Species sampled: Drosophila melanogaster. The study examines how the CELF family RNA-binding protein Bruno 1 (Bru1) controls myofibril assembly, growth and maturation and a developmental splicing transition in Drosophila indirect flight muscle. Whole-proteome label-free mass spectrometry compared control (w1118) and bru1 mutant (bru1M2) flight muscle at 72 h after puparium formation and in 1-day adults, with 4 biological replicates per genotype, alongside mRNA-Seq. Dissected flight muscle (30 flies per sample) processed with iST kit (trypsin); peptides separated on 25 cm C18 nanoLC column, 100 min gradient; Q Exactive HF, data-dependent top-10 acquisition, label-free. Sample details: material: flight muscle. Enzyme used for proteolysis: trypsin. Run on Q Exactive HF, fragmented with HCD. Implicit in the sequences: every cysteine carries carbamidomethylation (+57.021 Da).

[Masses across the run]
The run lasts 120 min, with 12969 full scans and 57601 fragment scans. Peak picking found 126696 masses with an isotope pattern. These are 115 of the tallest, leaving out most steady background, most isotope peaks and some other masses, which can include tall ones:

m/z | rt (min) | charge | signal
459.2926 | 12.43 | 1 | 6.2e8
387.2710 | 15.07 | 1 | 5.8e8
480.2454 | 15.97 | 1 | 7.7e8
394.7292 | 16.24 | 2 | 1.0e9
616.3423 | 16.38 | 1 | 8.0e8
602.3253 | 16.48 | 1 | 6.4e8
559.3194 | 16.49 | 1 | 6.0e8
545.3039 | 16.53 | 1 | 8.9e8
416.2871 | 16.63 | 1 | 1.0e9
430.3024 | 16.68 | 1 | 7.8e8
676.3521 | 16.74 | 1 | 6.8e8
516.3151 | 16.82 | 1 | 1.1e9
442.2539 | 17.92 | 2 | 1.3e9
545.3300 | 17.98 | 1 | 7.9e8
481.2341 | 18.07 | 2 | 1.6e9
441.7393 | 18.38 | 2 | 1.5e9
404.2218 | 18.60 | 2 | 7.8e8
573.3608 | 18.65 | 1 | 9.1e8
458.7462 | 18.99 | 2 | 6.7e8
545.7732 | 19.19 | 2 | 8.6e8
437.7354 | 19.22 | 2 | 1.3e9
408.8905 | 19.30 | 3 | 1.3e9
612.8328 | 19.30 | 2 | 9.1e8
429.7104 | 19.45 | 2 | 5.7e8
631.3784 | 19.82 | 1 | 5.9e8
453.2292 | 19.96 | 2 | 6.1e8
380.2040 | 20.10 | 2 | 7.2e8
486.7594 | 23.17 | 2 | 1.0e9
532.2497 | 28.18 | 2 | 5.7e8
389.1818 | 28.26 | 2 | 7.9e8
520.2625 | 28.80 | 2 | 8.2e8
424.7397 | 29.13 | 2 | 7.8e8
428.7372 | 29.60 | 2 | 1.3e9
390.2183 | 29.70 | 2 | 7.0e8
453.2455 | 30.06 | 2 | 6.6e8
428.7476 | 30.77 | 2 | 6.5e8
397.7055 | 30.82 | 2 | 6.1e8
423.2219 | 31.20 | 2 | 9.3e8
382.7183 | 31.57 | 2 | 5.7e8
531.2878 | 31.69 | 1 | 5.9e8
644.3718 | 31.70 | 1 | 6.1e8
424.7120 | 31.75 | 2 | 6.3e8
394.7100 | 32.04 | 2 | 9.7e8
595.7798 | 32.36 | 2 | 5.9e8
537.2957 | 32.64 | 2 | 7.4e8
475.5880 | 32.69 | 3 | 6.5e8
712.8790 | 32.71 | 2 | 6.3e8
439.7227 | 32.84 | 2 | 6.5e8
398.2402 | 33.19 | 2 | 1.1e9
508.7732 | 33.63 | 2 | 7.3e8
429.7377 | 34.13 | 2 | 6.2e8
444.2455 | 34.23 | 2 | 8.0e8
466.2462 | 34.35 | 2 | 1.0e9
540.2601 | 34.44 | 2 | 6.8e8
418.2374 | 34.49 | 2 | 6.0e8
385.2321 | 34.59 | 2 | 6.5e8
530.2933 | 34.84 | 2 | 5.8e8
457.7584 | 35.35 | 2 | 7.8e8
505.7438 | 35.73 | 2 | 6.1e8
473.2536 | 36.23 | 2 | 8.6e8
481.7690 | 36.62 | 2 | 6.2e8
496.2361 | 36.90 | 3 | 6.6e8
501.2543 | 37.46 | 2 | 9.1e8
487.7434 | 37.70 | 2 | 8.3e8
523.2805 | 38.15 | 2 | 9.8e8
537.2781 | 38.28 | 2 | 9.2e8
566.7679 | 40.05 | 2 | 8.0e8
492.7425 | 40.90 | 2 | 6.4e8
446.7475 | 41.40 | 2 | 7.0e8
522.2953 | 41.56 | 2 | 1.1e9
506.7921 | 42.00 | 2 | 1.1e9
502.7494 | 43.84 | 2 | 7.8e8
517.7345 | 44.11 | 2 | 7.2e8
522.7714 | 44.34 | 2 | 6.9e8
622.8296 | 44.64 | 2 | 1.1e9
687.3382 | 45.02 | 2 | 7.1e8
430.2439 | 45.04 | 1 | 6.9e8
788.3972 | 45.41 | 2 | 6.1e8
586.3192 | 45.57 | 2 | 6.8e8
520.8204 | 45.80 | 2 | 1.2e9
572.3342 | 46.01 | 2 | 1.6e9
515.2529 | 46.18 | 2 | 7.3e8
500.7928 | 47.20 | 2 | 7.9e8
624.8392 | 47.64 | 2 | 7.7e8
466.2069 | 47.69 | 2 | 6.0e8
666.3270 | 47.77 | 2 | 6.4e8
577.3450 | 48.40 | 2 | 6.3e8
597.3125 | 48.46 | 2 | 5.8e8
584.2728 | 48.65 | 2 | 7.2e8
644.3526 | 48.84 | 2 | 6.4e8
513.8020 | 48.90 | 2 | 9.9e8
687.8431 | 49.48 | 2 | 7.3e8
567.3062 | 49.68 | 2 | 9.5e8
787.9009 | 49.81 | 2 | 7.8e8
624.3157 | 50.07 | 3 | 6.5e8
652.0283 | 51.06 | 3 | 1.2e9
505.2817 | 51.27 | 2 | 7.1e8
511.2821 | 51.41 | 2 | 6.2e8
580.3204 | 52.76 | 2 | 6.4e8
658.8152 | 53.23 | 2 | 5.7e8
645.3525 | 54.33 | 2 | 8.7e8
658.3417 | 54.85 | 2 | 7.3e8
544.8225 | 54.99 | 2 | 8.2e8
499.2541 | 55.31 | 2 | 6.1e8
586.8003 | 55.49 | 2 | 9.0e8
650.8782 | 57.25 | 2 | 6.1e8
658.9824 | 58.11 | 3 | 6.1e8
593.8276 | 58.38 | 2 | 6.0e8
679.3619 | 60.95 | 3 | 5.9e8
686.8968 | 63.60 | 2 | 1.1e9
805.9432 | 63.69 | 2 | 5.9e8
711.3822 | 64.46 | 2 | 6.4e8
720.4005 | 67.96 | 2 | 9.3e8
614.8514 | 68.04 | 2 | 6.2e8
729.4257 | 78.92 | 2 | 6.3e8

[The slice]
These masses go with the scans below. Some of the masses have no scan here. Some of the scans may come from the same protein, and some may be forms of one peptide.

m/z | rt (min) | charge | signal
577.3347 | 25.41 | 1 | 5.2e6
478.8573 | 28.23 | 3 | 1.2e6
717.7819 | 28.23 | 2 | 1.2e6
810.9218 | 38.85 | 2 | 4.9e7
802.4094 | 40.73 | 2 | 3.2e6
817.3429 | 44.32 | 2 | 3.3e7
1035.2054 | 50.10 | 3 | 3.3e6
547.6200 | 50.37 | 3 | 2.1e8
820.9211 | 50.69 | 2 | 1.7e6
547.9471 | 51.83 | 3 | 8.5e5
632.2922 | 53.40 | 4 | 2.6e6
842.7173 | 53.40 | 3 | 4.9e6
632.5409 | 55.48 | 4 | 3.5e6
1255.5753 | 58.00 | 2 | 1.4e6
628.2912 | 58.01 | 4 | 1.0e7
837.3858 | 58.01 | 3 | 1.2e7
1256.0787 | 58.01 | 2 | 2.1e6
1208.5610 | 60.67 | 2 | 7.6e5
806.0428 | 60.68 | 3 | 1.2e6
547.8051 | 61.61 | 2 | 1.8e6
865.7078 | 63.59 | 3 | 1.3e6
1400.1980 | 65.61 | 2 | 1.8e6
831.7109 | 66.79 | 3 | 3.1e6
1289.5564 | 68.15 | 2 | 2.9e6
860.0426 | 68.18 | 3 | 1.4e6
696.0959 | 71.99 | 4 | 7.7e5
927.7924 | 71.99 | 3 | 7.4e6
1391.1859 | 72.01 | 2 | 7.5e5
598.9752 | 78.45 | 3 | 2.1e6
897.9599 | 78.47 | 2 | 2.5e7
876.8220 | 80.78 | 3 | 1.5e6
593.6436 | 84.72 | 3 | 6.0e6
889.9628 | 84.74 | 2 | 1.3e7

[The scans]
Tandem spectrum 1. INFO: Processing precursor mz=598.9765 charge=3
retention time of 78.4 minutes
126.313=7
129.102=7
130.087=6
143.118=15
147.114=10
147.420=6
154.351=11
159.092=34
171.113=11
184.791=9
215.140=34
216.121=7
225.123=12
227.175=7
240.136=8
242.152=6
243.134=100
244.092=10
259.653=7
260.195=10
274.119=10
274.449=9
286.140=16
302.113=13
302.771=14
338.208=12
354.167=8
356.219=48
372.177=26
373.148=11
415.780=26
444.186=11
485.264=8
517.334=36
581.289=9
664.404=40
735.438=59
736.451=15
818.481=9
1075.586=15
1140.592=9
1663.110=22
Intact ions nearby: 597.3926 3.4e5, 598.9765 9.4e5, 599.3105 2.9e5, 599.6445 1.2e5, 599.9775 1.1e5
Candidates, best first:
- VADWALGEAM[Oxidation]AFGSLLK	0.90
Fragment annotation: 147.114 [y1+]; 260.195 [y2+]; 517.334 [y5+]; 664.404 [y6+]; 735.438 [y7+]; 171.113 [b2+]; 286.140 [b3+]; 129.102 [y1-H2O+]; 130.087 [y1-NH3+]; 818.481 [y8-CH4SO+]; 1075.586 [y11-CH4SO+]; 143.118 [a2+]; 242.152 [ALG internal]; 444.186 [ADWA internal]; 159.092 [immonium W]

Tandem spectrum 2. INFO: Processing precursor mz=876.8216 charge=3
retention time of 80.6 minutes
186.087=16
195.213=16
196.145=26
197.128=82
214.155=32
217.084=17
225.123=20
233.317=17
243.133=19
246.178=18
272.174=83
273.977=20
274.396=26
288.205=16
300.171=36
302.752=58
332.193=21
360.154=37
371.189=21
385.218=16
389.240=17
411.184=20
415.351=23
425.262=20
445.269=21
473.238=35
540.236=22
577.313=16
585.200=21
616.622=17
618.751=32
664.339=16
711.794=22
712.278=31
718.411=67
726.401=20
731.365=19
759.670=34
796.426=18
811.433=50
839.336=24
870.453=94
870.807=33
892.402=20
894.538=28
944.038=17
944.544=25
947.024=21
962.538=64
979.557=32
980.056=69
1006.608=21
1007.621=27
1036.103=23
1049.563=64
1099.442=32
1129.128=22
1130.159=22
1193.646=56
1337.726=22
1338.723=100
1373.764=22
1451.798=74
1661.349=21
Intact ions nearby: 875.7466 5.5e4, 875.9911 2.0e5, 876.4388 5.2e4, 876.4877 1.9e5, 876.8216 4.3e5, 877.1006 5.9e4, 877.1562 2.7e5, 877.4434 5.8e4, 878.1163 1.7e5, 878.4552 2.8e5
Candidates, best first:
- Q[Deamidated]LEGEIAIVRVEQISPFPFDLVK	0.65
- QLEGEIAIVRVEQISPFPFDLVK isolated at M+1	0.20
Fragment annotation under the best match: 246.178 [y2+]; 718.411 [y6+]; 962.538 [y8+]; 1049.563 [y9+]; 944.038 [y16++]; 979.557 [y17++]; 1036.103 [y18++]; 1129.128 [y20++]; 1193.646 [y21++]; 243.133 [b2+]; 1338.723 [b12+]; 225.123 [b2-H2O+]; 411.184 [b4-H2O+]; 870.807 [p-H2O+++]; 360.154 [PFD internal]; 371.189 [EQI internal]; 385.218 [RVE internal]; 473.238 [PFDL internal]; 944.544 [y16++ M+1]; 980.056 [y17++ M+1]

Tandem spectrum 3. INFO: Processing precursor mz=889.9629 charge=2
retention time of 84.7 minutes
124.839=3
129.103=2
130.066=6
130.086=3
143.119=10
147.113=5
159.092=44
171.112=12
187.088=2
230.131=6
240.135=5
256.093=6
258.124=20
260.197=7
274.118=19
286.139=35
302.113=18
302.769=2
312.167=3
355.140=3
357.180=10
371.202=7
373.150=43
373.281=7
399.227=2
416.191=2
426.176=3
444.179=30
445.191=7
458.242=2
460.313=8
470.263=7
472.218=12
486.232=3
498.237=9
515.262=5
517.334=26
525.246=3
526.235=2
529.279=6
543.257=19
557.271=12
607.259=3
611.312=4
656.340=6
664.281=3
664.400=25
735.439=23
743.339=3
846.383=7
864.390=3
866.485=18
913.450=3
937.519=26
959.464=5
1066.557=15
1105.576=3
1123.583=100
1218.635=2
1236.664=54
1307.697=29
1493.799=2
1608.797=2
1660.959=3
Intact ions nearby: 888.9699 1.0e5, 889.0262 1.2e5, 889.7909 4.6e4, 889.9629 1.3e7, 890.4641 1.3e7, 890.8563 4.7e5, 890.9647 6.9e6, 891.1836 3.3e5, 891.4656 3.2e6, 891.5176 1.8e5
Against scan 1, the neutral mass is about 16.00 Da lighter. Shared peaks include that scan's b2+, b3+, y1+, y2+, y5+, y6+ and y7+.
Candidates, best first:
- VADWALGEAMAFGSLLK	0.99
Fragment annotation: 147.113 [y1+]; 260.197 [y2+]; 373.281 [y3+]; 460.313 [y4+]; 517.334 [y5+]; 664.400 [y6+]; 735.439 [y7+]; 866.485 [y8+]; 937.519 [y9+]; 1066.557 [y10+]; 1123.583 [y11+]; 1236.664 [y12+]; 1307.697 [y13+]; 1608.797 [y15+]; 171.112 [b2+]; 286.139 [b3+]; 472.218 [b4+]; 543.257 [b5+]; 656.340 [b6+]; 913.450 [b9+]; 129.103 [y1-H2O+]; 130.086 [y1-NH3+]; 1105.576 [y11-H2O+]; 525.246 [b5-H2O+]; 143.119 [a2+]; 515.262 [a5+]; 230.131 [WA-CO internal]; 258.124 [WA internal]; 274.118 [DW-CO internal]; 302.113 [DW internal]; 373.150 [ADW internal]; 486.232 [DWAL internal]; 159.092 [immonium W]

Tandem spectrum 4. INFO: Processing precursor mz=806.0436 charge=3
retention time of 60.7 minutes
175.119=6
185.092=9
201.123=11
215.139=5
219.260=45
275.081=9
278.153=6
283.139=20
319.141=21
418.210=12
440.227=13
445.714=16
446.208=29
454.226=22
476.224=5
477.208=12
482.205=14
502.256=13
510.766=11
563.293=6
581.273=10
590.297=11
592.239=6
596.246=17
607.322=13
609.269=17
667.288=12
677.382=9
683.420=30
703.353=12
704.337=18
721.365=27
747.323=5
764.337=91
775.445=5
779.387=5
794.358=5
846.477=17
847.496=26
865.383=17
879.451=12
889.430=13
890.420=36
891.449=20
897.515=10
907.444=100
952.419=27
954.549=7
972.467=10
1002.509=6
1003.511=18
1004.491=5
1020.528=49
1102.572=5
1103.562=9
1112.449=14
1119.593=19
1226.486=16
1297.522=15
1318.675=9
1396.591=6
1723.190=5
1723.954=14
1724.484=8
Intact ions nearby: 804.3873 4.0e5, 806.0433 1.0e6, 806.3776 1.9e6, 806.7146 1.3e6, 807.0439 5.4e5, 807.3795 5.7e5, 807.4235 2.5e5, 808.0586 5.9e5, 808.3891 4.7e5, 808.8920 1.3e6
Candidates, best first:
- QLHDINWIVANCSTPANYYH	0.99
Fragment annotation: 319.141 [y2+]; 482.205 [y3+]; 596.246 [y4+]; 667.288 [y5+]; 764.337 [y6+]; 865.383 [y7+]; 952.419 [y8+]; 1112.449 [y9+]; 1226.486 [y10+]; 1297.522 [y11+]; 1396.591 [y12+]; 607.322 [b5+]; 721.365 [b6+]; 907.444 [b7+]; 454.226 [b7++]; 1020.528 [b8+]; 510.766 [b8++]; 1119.593 [b9+]; 476.224 [b4-H2O+]; 477.208 [b4-NH3+]; 590.297 [b5-NH3+]; 703.353 [b6-H2O+]; 704.337 [b6-NH3+]; 889.430 [b7-H2O+]; 890.420 [b7-NH3+]; 445.714 [b7-NH3++]; 1002.509 [b8-H2O+]; 1003.511 [b8-NH3+]; 502.256 [b8-NH3++]; 1102.572 [b9-NH3+]; 879.451 [a7+]; 275.081 [NC internal]; 283.139 [PAN internal]; 446.208 [PANY internal]; 609.269 [PANYY internal]

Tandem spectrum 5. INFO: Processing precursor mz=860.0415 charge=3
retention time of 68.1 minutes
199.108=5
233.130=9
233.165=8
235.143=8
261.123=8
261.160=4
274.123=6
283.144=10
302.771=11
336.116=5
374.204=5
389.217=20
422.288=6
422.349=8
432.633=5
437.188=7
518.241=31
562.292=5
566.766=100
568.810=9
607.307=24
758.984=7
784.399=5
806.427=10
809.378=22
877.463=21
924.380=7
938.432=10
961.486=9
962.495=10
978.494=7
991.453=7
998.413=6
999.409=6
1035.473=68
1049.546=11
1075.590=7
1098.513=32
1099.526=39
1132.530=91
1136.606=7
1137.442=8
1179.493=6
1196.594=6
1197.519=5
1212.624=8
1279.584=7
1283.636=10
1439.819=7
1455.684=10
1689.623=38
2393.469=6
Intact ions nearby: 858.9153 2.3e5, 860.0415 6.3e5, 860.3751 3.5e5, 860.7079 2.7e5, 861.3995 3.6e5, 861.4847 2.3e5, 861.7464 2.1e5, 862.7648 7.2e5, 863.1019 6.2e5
Candidates, best first:
- FLQMSSDDPDYFPPESDEFGVR	0.90
Fragment annotation: 809.378 [y7+]; 938.432 [y8+]; 1035.473 [y9+]; 518.241 [y9++]; 1132.530 [y10+]; 566.766 [y10++]; 1279.584 [y11+]; 261.160 [b2+]; 389.217 [b3+]; 924.380 [b8+]; 233.165 [a2+]

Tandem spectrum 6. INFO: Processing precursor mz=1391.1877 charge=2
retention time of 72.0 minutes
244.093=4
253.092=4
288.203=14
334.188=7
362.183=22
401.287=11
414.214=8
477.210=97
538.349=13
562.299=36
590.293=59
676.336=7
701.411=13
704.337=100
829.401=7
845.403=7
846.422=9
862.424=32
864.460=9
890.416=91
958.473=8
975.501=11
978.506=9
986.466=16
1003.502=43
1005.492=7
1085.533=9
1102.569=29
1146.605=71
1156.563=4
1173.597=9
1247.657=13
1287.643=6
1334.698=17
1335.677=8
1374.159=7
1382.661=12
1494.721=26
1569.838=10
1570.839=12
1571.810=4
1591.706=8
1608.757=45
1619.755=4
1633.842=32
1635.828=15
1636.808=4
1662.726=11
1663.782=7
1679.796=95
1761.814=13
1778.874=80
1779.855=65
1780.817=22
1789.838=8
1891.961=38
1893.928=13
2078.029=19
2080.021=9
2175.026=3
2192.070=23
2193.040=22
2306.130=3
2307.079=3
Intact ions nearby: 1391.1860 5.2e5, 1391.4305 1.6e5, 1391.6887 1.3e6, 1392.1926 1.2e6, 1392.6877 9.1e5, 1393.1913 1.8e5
Candidates, best first:
- [Gln->pyro-Glu]-QLHDINWIVANCSTPANYYHILR	0.99
Fragment annotation: 288.203 [y2+]; 401.287 [y3+]; 538.349 [y4+]; 701.411 [y5+]; 978.506 [y7+]; 1146.605 [y9+]; 1247.657 [y10+]; 1334.698 [y11+]; 1494.721 [y12+]; 1608.757 [y13+]; 1679.796 [y14+]; 1778.874 [y15+]; 1891.961 [y16+]; 2078.029 [y17+]; 2192.070 [y18+]; 1335.677 [y22++]; 362.183 [b3+]; 477.210 [b4+]; 590.293 [b5+]; 704.337 [b6+]; 890.416 [b7+]; 1003.502 [b8+]; 1102.569 [b9+]; 1173.597 [b10+]; 1287.643 [b11+]; 2175.026 [y18-NH3+]; 986.466 [b8-NH3+]; 1085.533 [b9-NH3+]; 334.188 [a3+]; 562.299 [a5+]; 862.424 [a7+]; 975.501 [a8+]; 1382.661 [p-NH3++]; 253.092 [HD internal]; 414.214 [INW internal]

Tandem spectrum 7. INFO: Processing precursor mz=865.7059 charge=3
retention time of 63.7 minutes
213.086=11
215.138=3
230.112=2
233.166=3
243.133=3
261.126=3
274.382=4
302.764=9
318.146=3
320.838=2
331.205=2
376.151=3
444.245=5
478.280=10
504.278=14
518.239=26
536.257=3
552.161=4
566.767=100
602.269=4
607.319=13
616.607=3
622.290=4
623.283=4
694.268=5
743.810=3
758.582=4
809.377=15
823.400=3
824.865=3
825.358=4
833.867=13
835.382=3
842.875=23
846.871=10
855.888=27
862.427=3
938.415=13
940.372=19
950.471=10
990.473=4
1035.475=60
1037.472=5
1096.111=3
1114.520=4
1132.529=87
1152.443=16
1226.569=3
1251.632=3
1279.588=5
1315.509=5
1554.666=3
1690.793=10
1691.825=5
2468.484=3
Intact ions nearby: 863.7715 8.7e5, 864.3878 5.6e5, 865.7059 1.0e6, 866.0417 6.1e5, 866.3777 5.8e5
Candidates, best first:
- FLQM[Oxidation]SSDDPDYFPPESDEFGVR isolated at M+1	0.99
Fragment annotation: 331.205 [y3+]; 478.280 [y4+]; 607.319 [y5+]; 809.377 [y7+]; 938.415 [y8+]; 1035.475 [y9+]; 518.239 [y9++]; 1132.529 [y10+]; 566.767 [y10++]; 1279.588 [y11+]; 536.257 [b4+]; 623.283 [b5+]; 825.358 [b7+]; 940.372 [b8+]; 1152.443 [b10+]; 1315.509 [b11+]; 1114.520 [y10-H2O+]; 233.166 [a2+]; 213.086 [DP internal]; 376.151 [PDY internal]

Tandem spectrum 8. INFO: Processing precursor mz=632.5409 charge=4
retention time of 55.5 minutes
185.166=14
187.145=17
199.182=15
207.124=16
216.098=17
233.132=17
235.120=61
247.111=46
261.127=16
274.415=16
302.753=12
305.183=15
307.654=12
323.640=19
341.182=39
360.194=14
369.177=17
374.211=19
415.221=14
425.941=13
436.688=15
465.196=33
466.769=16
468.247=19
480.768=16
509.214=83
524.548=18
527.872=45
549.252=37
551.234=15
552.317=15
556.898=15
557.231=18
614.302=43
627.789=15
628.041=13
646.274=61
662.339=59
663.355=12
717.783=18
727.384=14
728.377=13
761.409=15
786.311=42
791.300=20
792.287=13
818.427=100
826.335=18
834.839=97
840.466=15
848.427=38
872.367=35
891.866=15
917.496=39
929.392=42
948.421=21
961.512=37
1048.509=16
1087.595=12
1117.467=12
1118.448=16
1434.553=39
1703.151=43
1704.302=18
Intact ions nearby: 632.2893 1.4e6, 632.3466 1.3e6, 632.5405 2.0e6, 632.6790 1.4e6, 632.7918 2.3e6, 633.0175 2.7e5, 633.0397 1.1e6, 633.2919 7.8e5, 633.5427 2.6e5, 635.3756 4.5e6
Candidates, best first:
- QSGLVM[Oxidation]LLPHGMEGMGPEHSSCR isolated at M+1	0.90
Fragment annotation: 509.214 [y4+]; 646.274 [y5+]; 323.640 [y5++]; 872.367 [y7+]; 436.688 [y7++]; 929.392 [y8+]; 465.196 [y8++]; 1434.553 [y13+]; 717.783 [y13++]; 786.311 [y14++]; 524.548 [y14+++]; 834.839 [y15++]; 556.898 [y15+++]; 216.098 [b2+]; 369.177 [b4-NH3+]; 468.247 [b5-NH3+]; 614.302 [b6-H2O+]; 727.384 [b7-H2O+]; 840.466 [b8-H2O+]; 627.789 [p-H2O++++]; 207.124 [PH-CO internal]; 233.132 [M[Oxidation]L-CO internal]; 235.120 [PH internal]; 247.111 [VM[Oxidation] internal]; 261.127 [M[Oxidation]L internal]; 360.194 [LVM[Oxidation] internal]; 374.211 [M[Oxidation]LL internal]; 557.231 [y15+++ M+1]; 628.041 [p-H2O++++ M+1]

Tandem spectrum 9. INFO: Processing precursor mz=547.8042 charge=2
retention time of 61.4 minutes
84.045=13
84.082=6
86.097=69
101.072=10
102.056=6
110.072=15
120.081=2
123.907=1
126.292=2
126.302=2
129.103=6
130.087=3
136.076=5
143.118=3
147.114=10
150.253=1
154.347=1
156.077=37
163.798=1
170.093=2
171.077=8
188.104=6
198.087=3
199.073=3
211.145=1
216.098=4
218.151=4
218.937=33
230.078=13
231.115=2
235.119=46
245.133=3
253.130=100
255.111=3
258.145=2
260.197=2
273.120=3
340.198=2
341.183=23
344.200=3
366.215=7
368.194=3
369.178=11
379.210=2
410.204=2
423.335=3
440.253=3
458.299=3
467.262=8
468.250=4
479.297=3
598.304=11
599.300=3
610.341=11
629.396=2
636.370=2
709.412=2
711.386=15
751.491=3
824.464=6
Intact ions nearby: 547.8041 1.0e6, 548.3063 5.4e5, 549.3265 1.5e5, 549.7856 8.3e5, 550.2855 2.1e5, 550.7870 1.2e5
Candidates, best first:
- QSGLVMLLPH	0.99
Fragment annotation: 156.077 [y1+]; 253.130 [y2+]; 366.215 [y3+]; 479.297 [y4+]; 610.341 [y5+]; 709.412 [y6+]; 216.098 [b2+]; 273.120 [b3+]; 235.119 [y2-H2O+]; 198.087 [b2-H2O+]; 199.073 [b2-NH3+]; 255.111 [b3-H2O+]; 368.194 [b4-H2O+]; 369.178 [b4-NH3+]; 467.262 [b5-H2O+]; 468.250 [b5-NH3+]; 598.304 [b6-H2O+]; 711.386 [b7-H2O+]; 824.464 [b8-H2O+]; 101.072 [a1+]; 188.104 [a2+]; 211.145 [LP internal]; 231.115 [VM internal]; 245.133 [ML internal]; 258.145 [SGL internal]; 344.200 [LVM internal]; 84.045 [immonium Q-NH3]; 86.097 [immonium L/I]; 110.072 [immonium H]

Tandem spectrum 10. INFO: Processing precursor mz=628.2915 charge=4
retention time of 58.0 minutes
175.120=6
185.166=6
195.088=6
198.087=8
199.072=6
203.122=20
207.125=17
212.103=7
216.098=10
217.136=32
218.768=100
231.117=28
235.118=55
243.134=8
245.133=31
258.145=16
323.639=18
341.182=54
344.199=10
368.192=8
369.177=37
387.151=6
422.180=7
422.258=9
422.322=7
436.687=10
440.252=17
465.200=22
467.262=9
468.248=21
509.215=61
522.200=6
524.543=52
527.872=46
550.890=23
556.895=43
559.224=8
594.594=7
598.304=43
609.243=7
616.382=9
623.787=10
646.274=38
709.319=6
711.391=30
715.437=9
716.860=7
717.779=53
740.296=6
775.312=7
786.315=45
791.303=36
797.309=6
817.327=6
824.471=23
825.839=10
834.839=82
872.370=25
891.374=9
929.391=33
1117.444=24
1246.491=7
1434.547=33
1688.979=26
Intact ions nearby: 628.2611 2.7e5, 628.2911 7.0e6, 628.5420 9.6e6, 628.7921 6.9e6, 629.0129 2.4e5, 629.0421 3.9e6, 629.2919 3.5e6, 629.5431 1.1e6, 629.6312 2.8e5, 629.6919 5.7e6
Candidates, best first:
- QSGLVMLLPHGMEGMGPEHSSCR	0.99
Fragment annotation: 175.120 [y1+]; 422.180 [y3+]; 509.215 [y4+]; 646.274 [y5+]; 323.639 [y5++]; 775.312 [y6+]; 872.370 [y7+]; 436.687 [y7++]; 929.391 [y8+]; 465.200 [y8++]; 1117.444 [y10+]; 559.224 [y10++]; 1246.491 [y11+]; 1434.547 [y13+]; 717.779 [y13++]; 786.315 [y14++]; 524.543 [y14+++]; 834.839 [y15++]; 556.895 [y15+++]; 891.374 [y16++]; 594.594 [y16+++]; 216.098 [b2+]; 522.200 [y9-NH3++]; 825.839 [y15-H2O++]; 198.087 [b2-H2O+]; 199.072 [b2-NH3+]; 368.192 [b4-H2O+]; 369.177 [b4-NH3+]; 467.262 [b5-H2O+]; 468.248 [b5-NH3+]; 598.304 [b6-H2O+]; 711.391 [b7-H2O+]; 824.471 [b8-H2O+]; 716.860 [b14-H2O++]; 623.787 [p-H2O++++]; 195.088 [HG internal]; 203.122 [VM-CO internal]; 207.125 [PH-CO internal]; 217.136 [ML-CO internal]; 231.117 [VM internal]; 235.118 [PH internal]; 245.133 [ML internal]; 258.145 [SGL internal]; 344.199 [LVM internal]; 609.243 [PHGMEG internal]

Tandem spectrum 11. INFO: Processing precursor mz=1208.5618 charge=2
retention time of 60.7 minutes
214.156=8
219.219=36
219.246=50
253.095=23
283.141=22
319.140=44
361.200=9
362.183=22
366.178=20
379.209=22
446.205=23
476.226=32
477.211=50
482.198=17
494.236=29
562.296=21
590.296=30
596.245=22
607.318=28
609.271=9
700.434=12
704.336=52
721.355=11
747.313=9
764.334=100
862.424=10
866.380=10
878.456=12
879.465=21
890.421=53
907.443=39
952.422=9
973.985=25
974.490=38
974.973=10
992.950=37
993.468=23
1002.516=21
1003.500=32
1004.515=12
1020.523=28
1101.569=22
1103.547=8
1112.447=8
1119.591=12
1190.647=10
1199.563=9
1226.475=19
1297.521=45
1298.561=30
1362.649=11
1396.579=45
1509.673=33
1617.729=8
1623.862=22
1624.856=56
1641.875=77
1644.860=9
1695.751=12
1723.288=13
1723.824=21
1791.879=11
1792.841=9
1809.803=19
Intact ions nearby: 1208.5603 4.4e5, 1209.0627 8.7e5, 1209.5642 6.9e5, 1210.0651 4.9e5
The same neutral mass as scan 4, at another charge and at about the same time. Recurring here: that scan's y3+, y4+, y6+, y8+, y9+, y10+, y11+ and y12+.
Candidates, best first:
- QLHDINWIVANCSTPANYYH	0.99
Fragment annotation: 319.140 [y2+]; 482.198 [y3+]; 596.245 [y4+]; 764.334 [y6+]; 952.422 [y8+]; 1112.447 [y9+]; 1226.475 [y10+]; 1297.521 [y11+]; 1396.579 [y12+]; 1509.673 [y13+]; 1695.751 [y14+]; 1809.803 [y15+]; 379.209 [b3+]; 494.236 [b4+]; 607.318 [b5+]; 721.355 [b6+]; 907.443 [b7+]; 1020.523 [b8+]; 1119.591 [b9+]; 1190.647 [b10+]; 747.313 [y6-NH3+]; 361.200 [b3-H2O+]; 362.183 [b3-NH3+]; 476.226 [b4-H2O+]; 477.211 [b4-NH3+]; 590.296 [b5-NH3+]; 704.336 [b6-NH3+]; 890.421 [b7-NH3+]; 1002.516 [b8-H2O+]; 1003.500 [b8-NH3+]; 1101.569 [b9-H2O+]; 214.156 [a2+]; 1199.563 [p-H2O++]; 253.095 [HD internal]; 283.141 [PAN internal]; 366.178 [LHD internal]; 446.205 [PANY internal]

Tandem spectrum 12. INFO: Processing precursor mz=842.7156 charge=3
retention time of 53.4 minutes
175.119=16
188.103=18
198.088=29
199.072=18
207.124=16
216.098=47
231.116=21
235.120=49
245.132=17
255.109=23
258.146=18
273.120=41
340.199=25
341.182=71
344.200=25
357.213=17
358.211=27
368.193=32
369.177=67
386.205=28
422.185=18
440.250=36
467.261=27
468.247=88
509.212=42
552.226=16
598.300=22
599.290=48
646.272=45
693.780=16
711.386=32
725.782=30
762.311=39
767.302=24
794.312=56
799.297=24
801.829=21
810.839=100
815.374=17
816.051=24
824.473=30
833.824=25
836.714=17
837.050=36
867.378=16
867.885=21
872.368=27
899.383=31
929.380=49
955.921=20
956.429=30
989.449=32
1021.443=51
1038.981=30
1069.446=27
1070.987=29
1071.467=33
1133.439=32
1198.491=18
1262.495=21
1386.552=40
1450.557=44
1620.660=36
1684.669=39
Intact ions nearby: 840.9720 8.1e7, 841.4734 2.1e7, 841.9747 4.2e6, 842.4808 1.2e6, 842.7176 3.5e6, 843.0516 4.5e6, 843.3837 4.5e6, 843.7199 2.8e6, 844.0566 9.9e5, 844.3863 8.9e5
Compared with scan 10, the neutral mass is about 15.99 Da heavier. Recurring here: that scan's b2+, y1+, y3+, y4+, y5+ and y7+. Moved by the same mass, divided by the ion's charge: that scan's y10+ to 1133.439, y11+ to 1262.495, y13+ to 1450.557, y13++ to 725.782, y14++ to 794.312.
Candidates, best first:
- QSGLVMLLPHGMEGM[Oxidation]GPEHSSCR	0.99
Fragment annotation: 175.119 [y1+]; 422.185 [y3+]; 509.212 [y4+]; 255.109 [y4++]; 646.272 [y5+]; 872.368 [y7+]; 1133.439 [y10+]; 1262.495 [y11+]; 1450.557 [y13+]; 725.782 [y13++]; 794.312 [y14++]; 1684.669 [y15+]; 899.383 [y16++]; 955.921 [y17++]; 1021.443 [y18++]; 1070.987 [y19++]; 216.098 [b2+]; 273.120 [b3+]; 386.205 [b4+]; 1069.446 [y10-CH4SO+]; 1198.491 [y11-CH4SO+]; 1386.552 [y13-CH4SO+]; 693.780 [y13-CH4SO++]; 762.311 [y14-CH4SO++]; 1620.660 [y15-CH4SO+]; 833.824 [y15-H2O++]; 867.378 [y16-CH4SO++]; 989.449 [y18-CH4SO++]; 1038.981 [y19-CH4SO++]; 198.088 [b2-H2O+]; 199.072 [b2-NH3+]; 368.193 [b4-H2O+]; 369.177 [b4-NH3+]; 467.261 [b5-H2O+]; 468.247 [b5-NH3+]; 598.300 [b6-H2O+]; 599.290 [b6-NH3+]; 711.386 [b7-H2O+]; 824.473 [b8-H2O+]; 188.103 [a2+]; 358.211 [a4+]; 836.714 [p-H2O+++]; 837.050 [p-NH3+++]; 207.124 [PH-CO internal]; 231.116 [VM internal]; 235.120 [PH internal]; 245.132 [ML internal]; 258.146 [SGL internal]; 344.200 [LVM internal]; 357.213 [SGLV internal]; 552.226 [PHGME internal]; 867.885 [y16-CH4SO++ M+1]; 956.429 [y17++ M+1]

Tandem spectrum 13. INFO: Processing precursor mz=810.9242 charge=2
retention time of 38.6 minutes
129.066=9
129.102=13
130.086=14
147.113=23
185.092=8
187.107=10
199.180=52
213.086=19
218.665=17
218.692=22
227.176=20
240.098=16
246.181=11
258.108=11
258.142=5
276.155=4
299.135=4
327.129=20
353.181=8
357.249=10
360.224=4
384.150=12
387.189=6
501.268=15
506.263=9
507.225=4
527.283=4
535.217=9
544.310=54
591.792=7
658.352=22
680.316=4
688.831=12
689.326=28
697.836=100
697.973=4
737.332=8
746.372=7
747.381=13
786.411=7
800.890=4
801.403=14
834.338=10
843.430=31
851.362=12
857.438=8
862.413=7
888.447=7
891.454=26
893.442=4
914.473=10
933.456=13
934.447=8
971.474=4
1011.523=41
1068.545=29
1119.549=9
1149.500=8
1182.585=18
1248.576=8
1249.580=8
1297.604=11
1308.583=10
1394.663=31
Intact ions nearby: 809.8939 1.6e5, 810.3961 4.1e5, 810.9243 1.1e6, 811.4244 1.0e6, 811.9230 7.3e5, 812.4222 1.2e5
Candidates, best first:
- IIPDNGPAGQNPSNVK	0.99
Fragment annotation: 147.113 [y1+]; 246.181 [y2+]; 360.224 [y3+]; 544.310 [y5+]; 658.352 [y6+]; 786.411 [y7+]; 843.430 [y8+]; 914.473 [y9+]; 1011.523 [y10+]; 506.263 [y10++]; 1068.545 [y11+]; 1182.585 [y12+]; 591.792 [y12++]; 1297.604 [y13+]; 1394.663 [y14+]; 697.836 [y14++]; 227.176 [b2+]; 129.102 [y1-H2O+]; 130.086 [y1-NH3+]; 527.283 [y5-NH3+]; 688.831 [y14-H2O++]; 689.326 [y14-NH3++]; 199.180 [a2+]; 129.066 [AG internal]; 185.092 [PS internal]; 213.086 [PD internal]; 299.135 [NPS internal]; 327.129 [PDN internal]; 384.150 [PDNG internal]

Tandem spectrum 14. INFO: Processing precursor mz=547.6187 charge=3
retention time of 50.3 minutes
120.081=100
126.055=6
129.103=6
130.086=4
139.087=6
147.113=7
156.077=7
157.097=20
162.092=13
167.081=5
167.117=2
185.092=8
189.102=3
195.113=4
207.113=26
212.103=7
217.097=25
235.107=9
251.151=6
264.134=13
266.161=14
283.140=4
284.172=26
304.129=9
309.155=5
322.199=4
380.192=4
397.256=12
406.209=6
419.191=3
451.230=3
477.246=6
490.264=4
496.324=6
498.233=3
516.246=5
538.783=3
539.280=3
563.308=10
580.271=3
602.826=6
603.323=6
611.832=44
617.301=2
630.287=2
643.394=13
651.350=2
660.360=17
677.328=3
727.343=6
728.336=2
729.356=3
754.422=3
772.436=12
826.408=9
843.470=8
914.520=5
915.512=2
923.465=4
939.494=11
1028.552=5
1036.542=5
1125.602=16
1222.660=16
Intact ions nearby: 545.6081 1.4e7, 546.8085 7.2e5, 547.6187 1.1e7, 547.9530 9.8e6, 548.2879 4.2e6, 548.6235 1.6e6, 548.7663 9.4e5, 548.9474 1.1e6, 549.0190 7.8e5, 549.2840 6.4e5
Candidates, best first:
- FSSPPPNAAEFVIHK	0.99
Fragment annotation: 147.113 [y1+]; 284.172 [y2+]; 397.256 [y3+]; 496.324 [y4+]; 643.394 [y5+]; 322.199 [y5++]; 772.436 [y6+]; 843.470 [y7+]; 914.520 [y8+]; 1028.552 [y9+]; 1125.602 [y10+]; 563.308 [y10++]; 1222.660 [y11+]; 611.832 [y11++]; 660.360 [y12++]; 235.107 [b2+]; 419.191 [b4+]; 516.246 [b5+]; 727.343 [b7+]; 129.103 [y1-H2O+]; 130.086 [y1-NH3+]; 266.161 [y2-H2O+]; 754.422 [y6-H2O+]; 602.826 [y11-H2O++]; 603.323 [y11-NH3++]; 651.350 [y12-H2O++]; 217.097 [b2-H2O+]; 304.129 [b3-H2O+]; 498.233 [b5-H2O+]; 207.113 [a2+]; 157.097 [SP-CO internal]; 167.081 [SP-H2O internal]; 167.117 [PP-CO internal]; 185.092 [SP internal]; 195.113 [PP internal]; 212.103 [PN internal]; 251.151 [IH internal]; 283.140 [PNA internal]; 309.155 [PPN internal]; 380.192 [PPNA internal]; 406.209 [PPPN internal]; 451.230 [PPNAA internal]; 477.246 [PPPNA internal]; 580.271 [PPNAAE internal]; 630.287 [PNAAEF internal]; 120.081 [immonium F]

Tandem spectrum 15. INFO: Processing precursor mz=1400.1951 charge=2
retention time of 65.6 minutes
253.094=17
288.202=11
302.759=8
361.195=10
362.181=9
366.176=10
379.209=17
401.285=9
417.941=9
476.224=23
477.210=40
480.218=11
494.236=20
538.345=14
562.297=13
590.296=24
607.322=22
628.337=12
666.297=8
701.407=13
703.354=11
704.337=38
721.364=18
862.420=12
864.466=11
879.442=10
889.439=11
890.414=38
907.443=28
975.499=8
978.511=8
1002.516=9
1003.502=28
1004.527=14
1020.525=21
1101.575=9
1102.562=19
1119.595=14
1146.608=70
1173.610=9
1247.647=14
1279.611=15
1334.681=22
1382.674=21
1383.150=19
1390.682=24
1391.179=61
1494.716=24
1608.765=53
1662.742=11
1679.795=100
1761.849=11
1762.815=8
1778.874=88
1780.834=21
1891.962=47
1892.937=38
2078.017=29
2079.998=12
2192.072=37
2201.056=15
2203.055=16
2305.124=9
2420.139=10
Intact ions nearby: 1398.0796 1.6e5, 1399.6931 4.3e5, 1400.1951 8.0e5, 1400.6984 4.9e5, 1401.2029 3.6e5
Candidates, best first:
- QLHDINWIVANCSTPANYYHILR isolated at M+1	0.99
Fragment annotation: 288.202 [y2+]; 401.285 [y3+]; 538.345 [y4+]; 701.407 [y5+]; 864.466 [y6+]; 978.511 [y7+]; 1146.608 [y9+]; 1247.647 [y10+]; 1334.681 [y11+]; 1494.716 [y12+]; 1608.765 [y13+]; 1679.795 [y14+]; 1778.874 [y15+]; 1891.962 [y16+]; 2078.017 [y17+]; 2192.072 [y18+]; 2305.124 [y19+]; 2420.139 [y20+]; 379.209 [b3+]; 494.236 [b4+]; 607.322 [b5+]; 721.364 [b6+]; 907.443 [b7+]; 1020.525 [b8+]; 1119.595 [b9+]; 1662.742 [y14-NH3+]; 1761.849 [y15-NH3+]; 361.195 [b3-H2O+]; 362.181 [b3-NH3+]; 476.224 [b4-H2O+]; 477.210 [b4-NH3+]; 590.296 [b5-NH3+]; 703.354 [b6-H2O+]; 704.337 [b6-NH3+]; 889.439 [b7-H2O+]; 890.414 [b7-NH3+]; 1002.516 [b8-H2O+]; 1003.502 [b8-NH3+]; 1101.575 [b9-H2O+]; 1102.562 [b9-NH3+]; 1173.610 [b10-NH3+]; 2079.998 [b18-H2O+]; 879.442 [a7+]; 1390.682 [p-H2O++]; 1391.179 [p-NH3++]; 253.094 [HD internal]; 366.176 [LHD internal]; 480.218 [HDIN internal]

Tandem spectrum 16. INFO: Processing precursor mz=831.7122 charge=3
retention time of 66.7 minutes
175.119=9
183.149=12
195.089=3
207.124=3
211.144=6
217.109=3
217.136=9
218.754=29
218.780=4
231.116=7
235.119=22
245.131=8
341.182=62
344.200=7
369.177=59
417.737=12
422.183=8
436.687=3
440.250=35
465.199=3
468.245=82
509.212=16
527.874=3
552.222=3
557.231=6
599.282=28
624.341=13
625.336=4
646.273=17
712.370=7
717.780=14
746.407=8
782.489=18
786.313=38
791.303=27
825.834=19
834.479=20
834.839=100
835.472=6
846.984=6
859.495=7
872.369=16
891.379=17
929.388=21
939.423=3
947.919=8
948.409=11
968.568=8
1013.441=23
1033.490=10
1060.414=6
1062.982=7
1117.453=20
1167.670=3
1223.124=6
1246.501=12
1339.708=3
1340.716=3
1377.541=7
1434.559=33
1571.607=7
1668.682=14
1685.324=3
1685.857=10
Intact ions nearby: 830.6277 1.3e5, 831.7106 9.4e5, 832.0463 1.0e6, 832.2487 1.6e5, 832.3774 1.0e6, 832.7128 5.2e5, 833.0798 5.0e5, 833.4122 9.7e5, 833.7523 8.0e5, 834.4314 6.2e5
Relative to scan 10, this peptide measures about 17.02 Da lighter. The peaks in common include scan 10's y8++, y10+, y11+, y13+, y13++, y14++, y15++ and y16++.
Candidates, best first:
- [Gln->pyro-Glu]-QSGLVMLLPHGMEGMGPEHSSCR	0.99
Fragment annotation: 175.119 [y1+]; 422.183 [y3+]; 509.212 [y4+]; 646.273 [y5+]; 872.369 [y7+]; 436.687 [y7++]; 929.388 [y8+]; 465.199 [y8++]; 1117.453 [y10+]; 1246.501 [y11+]; 1377.541 [y12+]; 1434.559 [y13+]; 717.780 [y13++]; 1571.607 [y14+]; 786.313 [y14++]; 1668.682 [y15+]; 834.839 [y15++]; 891.379 [y16++]; 947.919 [y17++]; 1013.441 [y18++]; 1062.982 [y19++]; 369.177 [b4+]; 468.245 [b5+]; 599.282 [b6+]; 712.370 [b7+]; 825.834 [y15-H2O++]; 341.182 [a4+]; 440.250 [a5+]; 183.149 [LP-CO internal]; 195.089 [HG internal]; 207.124 [PH-CO internal]; 211.144 [LP internal]; 217.136 [ML-CO internal]; 231.116 [VM internal]; 235.119 [PH internal]; 245.131 [ML internal]; 344.200 [LVM internal]; 552.222 [PHGME internal]

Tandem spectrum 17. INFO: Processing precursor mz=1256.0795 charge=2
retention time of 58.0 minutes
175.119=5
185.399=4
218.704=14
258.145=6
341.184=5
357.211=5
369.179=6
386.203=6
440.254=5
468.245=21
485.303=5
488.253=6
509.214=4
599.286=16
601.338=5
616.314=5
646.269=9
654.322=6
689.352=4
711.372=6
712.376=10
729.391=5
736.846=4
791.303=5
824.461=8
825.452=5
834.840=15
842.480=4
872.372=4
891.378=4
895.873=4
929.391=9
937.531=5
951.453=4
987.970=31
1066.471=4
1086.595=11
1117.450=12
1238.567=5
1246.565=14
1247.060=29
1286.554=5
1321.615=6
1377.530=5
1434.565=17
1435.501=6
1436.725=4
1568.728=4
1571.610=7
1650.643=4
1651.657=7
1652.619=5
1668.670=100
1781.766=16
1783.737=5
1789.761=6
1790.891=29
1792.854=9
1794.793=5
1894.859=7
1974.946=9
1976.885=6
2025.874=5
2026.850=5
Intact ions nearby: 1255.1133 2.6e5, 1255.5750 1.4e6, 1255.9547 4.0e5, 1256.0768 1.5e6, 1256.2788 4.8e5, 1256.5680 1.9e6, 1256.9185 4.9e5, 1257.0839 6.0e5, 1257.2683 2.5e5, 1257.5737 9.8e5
Candidates, best first:
- QSGLVMLLPHGMEGMGPEHSSCR isolated at M+1	0.99
Fragment annotation: 175.119 [y1+]; 509.214 [y4+]; 646.269 [y5+]; 872.372 [y7+]; 929.391 [y8+]; 1117.450 [y10+]; 1377.530 [y12+]; 1434.565 [y13+]; 1571.610 [y14+]; 1668.670 [y15+]; 834.840 [y15++]; 1781.766 [y16+]; 891.378 [y16++]; 1894.859 [y17+]; 2025.874 [y18+]; 386.203 [b4+]; 616.314 [b6+]; 729.391 [b7+]; 842.480 [b8+]; 1650.643 [y15-H2O+]; 1651.657 [y15-NH3+]; 369.179 [b4-NH3+]; 468.245 [b5-NH3+]; 599.286 [b6-NH3+]; 711.372 [b7-H2O+]; 712.376 [b7-NH3+]; 824.461 [b8-H2O+]; 825.452 [b8-NH3+]; 1246.565 [p-H2O++]; 1247.060 [p-NH3++]; 258.145 [SGL internal]; 357.211 [SGLV internal]

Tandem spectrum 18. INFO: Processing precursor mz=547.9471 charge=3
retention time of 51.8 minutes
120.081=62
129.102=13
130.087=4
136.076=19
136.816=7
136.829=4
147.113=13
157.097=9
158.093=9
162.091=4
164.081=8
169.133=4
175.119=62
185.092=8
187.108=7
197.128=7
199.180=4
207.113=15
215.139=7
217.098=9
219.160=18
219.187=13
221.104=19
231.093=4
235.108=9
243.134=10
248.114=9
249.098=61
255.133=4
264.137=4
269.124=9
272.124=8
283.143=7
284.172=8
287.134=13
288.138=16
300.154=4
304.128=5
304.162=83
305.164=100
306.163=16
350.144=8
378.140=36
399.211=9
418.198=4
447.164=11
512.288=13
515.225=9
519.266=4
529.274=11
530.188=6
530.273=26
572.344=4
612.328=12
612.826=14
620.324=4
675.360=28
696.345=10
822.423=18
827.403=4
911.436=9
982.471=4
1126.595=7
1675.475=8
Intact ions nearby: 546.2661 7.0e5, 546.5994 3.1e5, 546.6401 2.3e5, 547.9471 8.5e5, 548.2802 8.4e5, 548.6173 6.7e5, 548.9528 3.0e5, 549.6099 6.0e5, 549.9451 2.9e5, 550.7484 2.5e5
Against scan 14, the neutral mass is about 0.99 Da heavier. Shared peaks include that scan's b2+, y1+ and y2+. Moved by the same mass, divided by the ion's charge: that scan's y10+ to 1126.595, y11++ to 612.328.
Candidates, best first:
- FSSPPPN[Deamidated]AAEFVIHK	0.65
- something else	0.35
Fragment annotation: 147.113 [y1+]; 284.172 [y2+]; 1126.595 [y10+]; 612.328 [y11++]; 235.108 [b2+]; 129.102 [y1-H2O+]; 130.087 [y1-NH3+]; 217.098 [b2-H2O+]; 304.128 [b3-H2O+]; 207.113 [a2+]; 120.081 [immonium F]; 612.826 [y11++ M+1]

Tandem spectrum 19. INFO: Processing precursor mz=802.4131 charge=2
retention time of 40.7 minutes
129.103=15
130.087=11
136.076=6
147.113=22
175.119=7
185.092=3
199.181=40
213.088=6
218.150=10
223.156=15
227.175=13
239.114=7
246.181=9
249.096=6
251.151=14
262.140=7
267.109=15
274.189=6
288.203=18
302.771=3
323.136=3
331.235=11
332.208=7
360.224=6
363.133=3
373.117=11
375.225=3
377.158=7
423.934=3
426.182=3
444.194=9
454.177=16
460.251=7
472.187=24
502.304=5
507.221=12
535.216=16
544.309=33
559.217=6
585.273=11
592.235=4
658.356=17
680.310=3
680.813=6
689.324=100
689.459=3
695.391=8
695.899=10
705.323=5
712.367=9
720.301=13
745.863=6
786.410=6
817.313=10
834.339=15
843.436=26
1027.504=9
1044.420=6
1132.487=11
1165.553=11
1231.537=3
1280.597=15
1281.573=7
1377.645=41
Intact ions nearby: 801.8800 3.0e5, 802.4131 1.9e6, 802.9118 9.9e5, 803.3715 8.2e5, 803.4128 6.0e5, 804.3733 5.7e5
Against scan 13, this peptide measures about 17.02 Da lighter. Recurring here: scan 13's b2+, y1+, y2+, y3+, y5+, y6+, y7+ and y8+. Moved by the same mass, divided by the ion's charge: that scan's y12+ to 1165.553, y13+ to 1280.597, y14+ to 1377.645, y14++ to 689.324.
Candidates, best first:
- IIPDN[Ammonia-loss]GPAGQNPSNVK	0.70
- something else	0.30
Fragment annotation: 147.113 [y1+]; 246.181 [y2+]; 360.224 [y3+]; 544.309 [y5+]; 658.356 [y6+]; 786.410 [y7+]; 843.436 [y8+]; 1165.553 [y12+]; 1280.597 [y13+]; 1377.645 [y14+]; 689.324 [y14++]; 745.863 [y15++]; 227.175 [b2+]; 129.103 [y1-H2O+]; 130.087 [y1-NH3+]; 680.310 [y14-H2O++]; 680.813 [y14-NH3++]; 199.181 [a2+]; 185.092 [PS internal]; 213.088 [PD internal]; 323.136 [N[Ammonia-loss]GPA internal]; 535.216 [PDN[Ammonia-loss]GPA internal]

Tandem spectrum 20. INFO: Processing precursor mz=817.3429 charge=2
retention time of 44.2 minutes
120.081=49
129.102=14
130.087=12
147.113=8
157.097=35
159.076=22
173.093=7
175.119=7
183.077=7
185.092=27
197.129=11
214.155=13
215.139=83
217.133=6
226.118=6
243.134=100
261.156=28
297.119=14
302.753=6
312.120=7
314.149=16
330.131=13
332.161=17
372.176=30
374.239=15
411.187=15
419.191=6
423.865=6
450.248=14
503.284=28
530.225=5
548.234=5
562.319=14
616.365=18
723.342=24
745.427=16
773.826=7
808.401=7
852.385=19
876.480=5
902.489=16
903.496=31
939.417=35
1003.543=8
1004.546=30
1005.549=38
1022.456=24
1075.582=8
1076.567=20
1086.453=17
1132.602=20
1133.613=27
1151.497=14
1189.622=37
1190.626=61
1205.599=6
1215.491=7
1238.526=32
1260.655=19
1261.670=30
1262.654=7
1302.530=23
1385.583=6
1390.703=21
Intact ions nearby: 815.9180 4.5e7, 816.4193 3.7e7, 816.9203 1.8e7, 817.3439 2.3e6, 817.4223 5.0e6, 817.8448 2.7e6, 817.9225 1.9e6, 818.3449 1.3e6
Candidates, best first:
- SPFSEM[Oxidation]SEGSEFQR	0.99
Fragment annotation: 175.119 [y1+]; 450.248 [y3+]; 723.342 [y6+]; 852.385 [y7+]; 939.417 [y8+]; 1086.453 [y9+]; 1215.491 [y10+]; 1302.530 [y11+]; 773.826 [y13++]; 185.092 [b2+]; 332.161 [b3+]; 419.191 [b4+]; 548.234 [b5+]; 1022.456 [y9-CH4SO+]; 1151.497 [y10-CH4SO+]; 1238.526 [y11-CH4SO+]; 314.149 [b3-H2O+]; 530.225 [b5-H2O+]; 157.097 [a2+]; 120.081 [immonium F]
Likely interfering peptide: LEEAGGATSAQIELNK (2+), giving 147.113 [y1+]; 243.134 [b2+]; 261.156 [y2+]; 372.176 [b3+]; 374.239 [y3+]; 503.284 [y4+]; 616.365 [y5+]; 902.489 [y8+]; 1003.543 [y9+]

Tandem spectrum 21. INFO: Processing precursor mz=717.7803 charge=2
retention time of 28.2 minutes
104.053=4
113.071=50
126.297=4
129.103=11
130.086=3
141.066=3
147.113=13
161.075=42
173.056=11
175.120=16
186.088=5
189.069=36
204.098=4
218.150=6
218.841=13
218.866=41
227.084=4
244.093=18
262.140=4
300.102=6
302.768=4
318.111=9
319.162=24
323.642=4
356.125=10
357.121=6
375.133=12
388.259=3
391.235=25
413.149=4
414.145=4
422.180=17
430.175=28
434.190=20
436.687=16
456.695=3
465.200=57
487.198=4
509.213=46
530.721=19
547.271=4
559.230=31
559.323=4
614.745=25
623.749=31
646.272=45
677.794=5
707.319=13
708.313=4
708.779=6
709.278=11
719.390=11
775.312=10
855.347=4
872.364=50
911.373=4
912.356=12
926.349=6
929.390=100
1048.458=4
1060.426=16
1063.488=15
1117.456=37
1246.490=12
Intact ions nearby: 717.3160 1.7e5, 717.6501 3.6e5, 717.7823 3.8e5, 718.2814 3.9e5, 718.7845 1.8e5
Against scan 10, this peptide measures about 1075.59 Da lighter. Recurring here: that scan's y6+, y7+, y7++, y8+, y8++, y10+, y10++ and y11+.
Candidates, best first:
- GMEGMGPEHSSCR	0.99
Fragment annotation: 175.120 [y1+]; 422.180 [y3+]; 509.213 [y4+]; 646.272 [y5+]; 775.312 [y6+]; 872.364 [y7+]; 436.687 [y7++]; 929.390 [y8+]; 465.200 [y8++]; 1060.426 [y9+]; 530.721 [y9++]; 1117.456 [y10+]; 559.230 [y10++]; 1246.490 [y11+]; 623.749 [y11++]; 189.069 [b2+]; 318.111 [b3+]; 375.133 [b4+]; 926.349 [b9+]; 855.347 [y7-NH3+]; 911.373 [y8-H2O+]; 912.356 [y8-NH3+]; 614.745 [y11-H2O++]; 300.102 [b3-H2O+]; 357.121 [b4-H2O+]; 161.075 [a2+]; 708.779 [p-H2O++]; 709.278 [p-NH3++]; 104.053 [immonium M]

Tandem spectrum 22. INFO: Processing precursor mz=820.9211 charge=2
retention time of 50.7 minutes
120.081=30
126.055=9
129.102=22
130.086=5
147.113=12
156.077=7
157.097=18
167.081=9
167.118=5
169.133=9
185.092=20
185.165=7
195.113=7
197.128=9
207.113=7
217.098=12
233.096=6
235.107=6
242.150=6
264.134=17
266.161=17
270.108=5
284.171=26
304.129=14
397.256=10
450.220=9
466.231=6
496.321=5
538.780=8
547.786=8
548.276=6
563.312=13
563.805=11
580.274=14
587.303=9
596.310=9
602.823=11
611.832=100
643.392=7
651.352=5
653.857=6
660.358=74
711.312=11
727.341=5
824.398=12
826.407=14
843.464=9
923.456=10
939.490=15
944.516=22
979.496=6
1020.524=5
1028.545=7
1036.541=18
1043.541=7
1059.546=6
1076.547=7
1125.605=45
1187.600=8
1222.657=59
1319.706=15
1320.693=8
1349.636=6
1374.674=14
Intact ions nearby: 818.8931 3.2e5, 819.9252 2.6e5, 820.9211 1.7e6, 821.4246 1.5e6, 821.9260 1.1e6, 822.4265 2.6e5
Same neutral mass as scan 14, in a different charge state and at about the same time. Recurring here: scan 14's y4+, y5+, y7+, y9+, y10+, y11+, y11++ and y12++.
Candidates, best first:
- FSSPPPNAAEFVIHK	0.90
Fragment annotation: 147.113 [y1+]; 284.171 [y2+]; 397.256 [y3+]; 496.321 [y4+]; 643.392 [y5+]; 843.464 [y7+]; 1028.545 [y9+]; 1125.605 [y10+]; 1222.657 [y11+]; 611.832 [y11++]; 1319.706 [y12+]; 660.358 [y12++]; 235.107 [b2+]; 727.341 [b7+]; 129.102 [y1-H2O+]; 130.086 [y1-NH3+]; 266.161 [y2-H2O+]; 602.823 [y11-H2O++]; 651.352 [y12-H2O++]; 217.098 [b2-H2O+]; 304.129 [b3-H2O+]; 207.113 [a2+]; 157.097 [SP-CO internal]; 167.081 [SP-H2O internal]; 167.118 [PP-CO internal]; 185.092 [SP internal]; 195.113 [PP internal]; 580.274 [PPNAAE internal]; 120.081 [immonium F]

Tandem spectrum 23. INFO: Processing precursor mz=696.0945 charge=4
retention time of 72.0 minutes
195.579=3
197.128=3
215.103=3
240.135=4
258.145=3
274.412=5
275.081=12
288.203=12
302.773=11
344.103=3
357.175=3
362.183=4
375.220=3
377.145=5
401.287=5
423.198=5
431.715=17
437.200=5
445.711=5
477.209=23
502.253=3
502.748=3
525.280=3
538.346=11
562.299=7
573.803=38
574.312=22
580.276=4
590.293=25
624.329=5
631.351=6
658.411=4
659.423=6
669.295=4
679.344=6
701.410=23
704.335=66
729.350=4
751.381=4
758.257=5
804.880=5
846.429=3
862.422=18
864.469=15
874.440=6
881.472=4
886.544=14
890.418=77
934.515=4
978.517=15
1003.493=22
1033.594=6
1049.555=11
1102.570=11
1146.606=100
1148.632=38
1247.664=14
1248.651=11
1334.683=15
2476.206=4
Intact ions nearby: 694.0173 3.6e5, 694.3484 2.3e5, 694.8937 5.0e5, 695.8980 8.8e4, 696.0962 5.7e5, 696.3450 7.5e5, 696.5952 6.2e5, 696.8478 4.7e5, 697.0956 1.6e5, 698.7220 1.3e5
Same neutral mass as scan 6, at another charge and at about the same time. Recurring here: scan 6's y2+, y3+, y4+, y5+, y7+, y9+, y10+ and y11+.
Candidates, best first:
- [Gln->pyro-Glu]-QLHDINWIVANCSTPANYYHILR	0.99
Fragment annotation: 288.203 [y2+]; 401.287 [y3+]; 538.346 [y4+]; 701.410 [y5+]; 864.469 [y6+]; 978.517 [y7+]; 1049.555 [y8+]; 525.280 [y8++]; 1146.606 [y9+]; 573.803 [y9++]; 1247.664 [y10+]; 624.329 [y10++]; 1334.683 [y11+]; 804.880 [y13++]; 362.183 [b3+]; 477.209 [b4+]; 590.293 [b5+]; 704.335 [b6+]; 890.418 [b7+]; 445.711 [b7++]; 1003.493 [b8+]; 502.253 [b8++]; 1102.570 [b9+]; 437.200 [b7-NH3++]; 197.128 [a2+]; 562.299 [a5+]; 862.422 [a7+]; 275.081 [NC internal]; 357.175 [STPA internal]

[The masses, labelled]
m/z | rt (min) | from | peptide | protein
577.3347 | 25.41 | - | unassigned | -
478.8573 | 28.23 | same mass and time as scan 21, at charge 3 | GMEGMGPEHSSCR | Ogdh1
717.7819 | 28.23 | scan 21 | GMEGMGPEHSSCR | Ogdh1
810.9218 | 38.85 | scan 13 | IIPDNGPAGQNPSNVK | Ogdh1
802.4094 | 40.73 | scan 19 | IIPDN[Ammonia-loss]GPAGQNPSNVK (uncertain) | Ogdh1, if the peptide is right
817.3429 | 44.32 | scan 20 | SPFSEM[Oxidation]SEGSEFQR | Ogdh1
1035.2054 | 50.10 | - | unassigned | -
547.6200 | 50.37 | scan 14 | FSSPPPNAAEFVIHK | Ogdh1
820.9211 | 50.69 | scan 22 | FSSPPPNAAEFVIHK | Ogdh1
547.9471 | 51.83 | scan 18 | FSSPPPN[Deamidated]AAEFVIHK (uncertain) | Ogdh1, if the peptide is right
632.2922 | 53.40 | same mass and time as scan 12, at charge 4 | QSGLVMLLPHGMEGM[Oxidation]GPEHSSCR | Ogdh1
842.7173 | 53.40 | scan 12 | QSGLVMLLPHGMEGM[Oxidation]GPEHSSCR | Ogdh1
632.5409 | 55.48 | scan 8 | QSGLVM[Oxidation]LLPHGMEGMGPEHSSCR isolated at M+1 | Ogdh1
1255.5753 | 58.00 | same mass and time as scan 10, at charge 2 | QSGLVMLLPHGMEGMGPEHSSCR | Ogdh1
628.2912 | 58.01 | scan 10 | QSGLVMLLPHGMEGMGPEHSSCR | Ogdh1
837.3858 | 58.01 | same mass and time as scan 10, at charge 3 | QSGLVMLLPHGMEGMGPEHSSCR | Ogdh1
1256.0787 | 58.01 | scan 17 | QSGLVMLLPHGMEGMGPEHSSCR isolated at M+1 | Ogdh1
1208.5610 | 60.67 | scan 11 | QLHDINWIVANCSTPANYYH | Ogdh1
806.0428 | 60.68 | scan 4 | QLHDINWIVANCSTPANYYH | Ogdh1
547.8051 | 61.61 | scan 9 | QSGLVMLLPH | Ogdh1
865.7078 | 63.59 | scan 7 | FLQM[Oxidation]SSDDPDYFPPESDEFGVR isolated at M+1 | Ogdh1
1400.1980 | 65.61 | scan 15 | QLHDINWIVANCSTPANYYHILR isolated at M+1 | Ogdh1
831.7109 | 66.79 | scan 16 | [Gln->pyro-Glu]-QSGLVMLLPHGMEGMGPEHSSCR | Ogdh1
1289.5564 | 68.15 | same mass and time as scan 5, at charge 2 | FLQMSSDDPDYFPPESDEFGVR | Ogdh1
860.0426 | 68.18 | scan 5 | FLQMSSDDPDYFPPESDEFGVR | Ogdh1
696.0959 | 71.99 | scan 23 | [Gln->pyro-Glu]-QLHDINWIVANCSTPANYYHILR | Ogdh1
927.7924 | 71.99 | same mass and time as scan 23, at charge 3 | [Gln->pyro-Glu]-QLHDINWIVANCSTPANYYHILR | Ogdh1
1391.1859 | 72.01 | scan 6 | [Gln->pyro-Glu]-QLHDINWIVANCSTPANYYHILR | Ogdh1
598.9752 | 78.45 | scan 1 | VADWALGEAM[Oxidation]AFGSLLK | Ogdh1
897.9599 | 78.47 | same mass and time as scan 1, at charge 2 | VADWALGEAM[Oxidation]AFGSLLK | Ogdh1
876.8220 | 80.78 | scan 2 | Q[Deamidated]LEGEIAIVRVEQISPFPFDLVK (uncertain) | Ogdh1
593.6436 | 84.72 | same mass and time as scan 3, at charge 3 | VADWALGEAMAFGSLLK | Ogdh1
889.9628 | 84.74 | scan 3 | VADWALGEAMAFGSLLK | Ogdh1

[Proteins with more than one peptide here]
- Scans 1, 2, 3, 4, 5, 6, 7, 8, 9, 10, 11, 12, 13, 14, 15, 16, 17, 20, 21, 22 and 23: 11 peptides of 2-oxoglutarate dehydrogenase, mitochondrial (Ogdh1, A8JNU6). These scans cover residues 612-626, 643-659, 765-787, 791-835, 862-891 and 912-934 of its 1105 residues. Scans 18 and 19 may belong here too.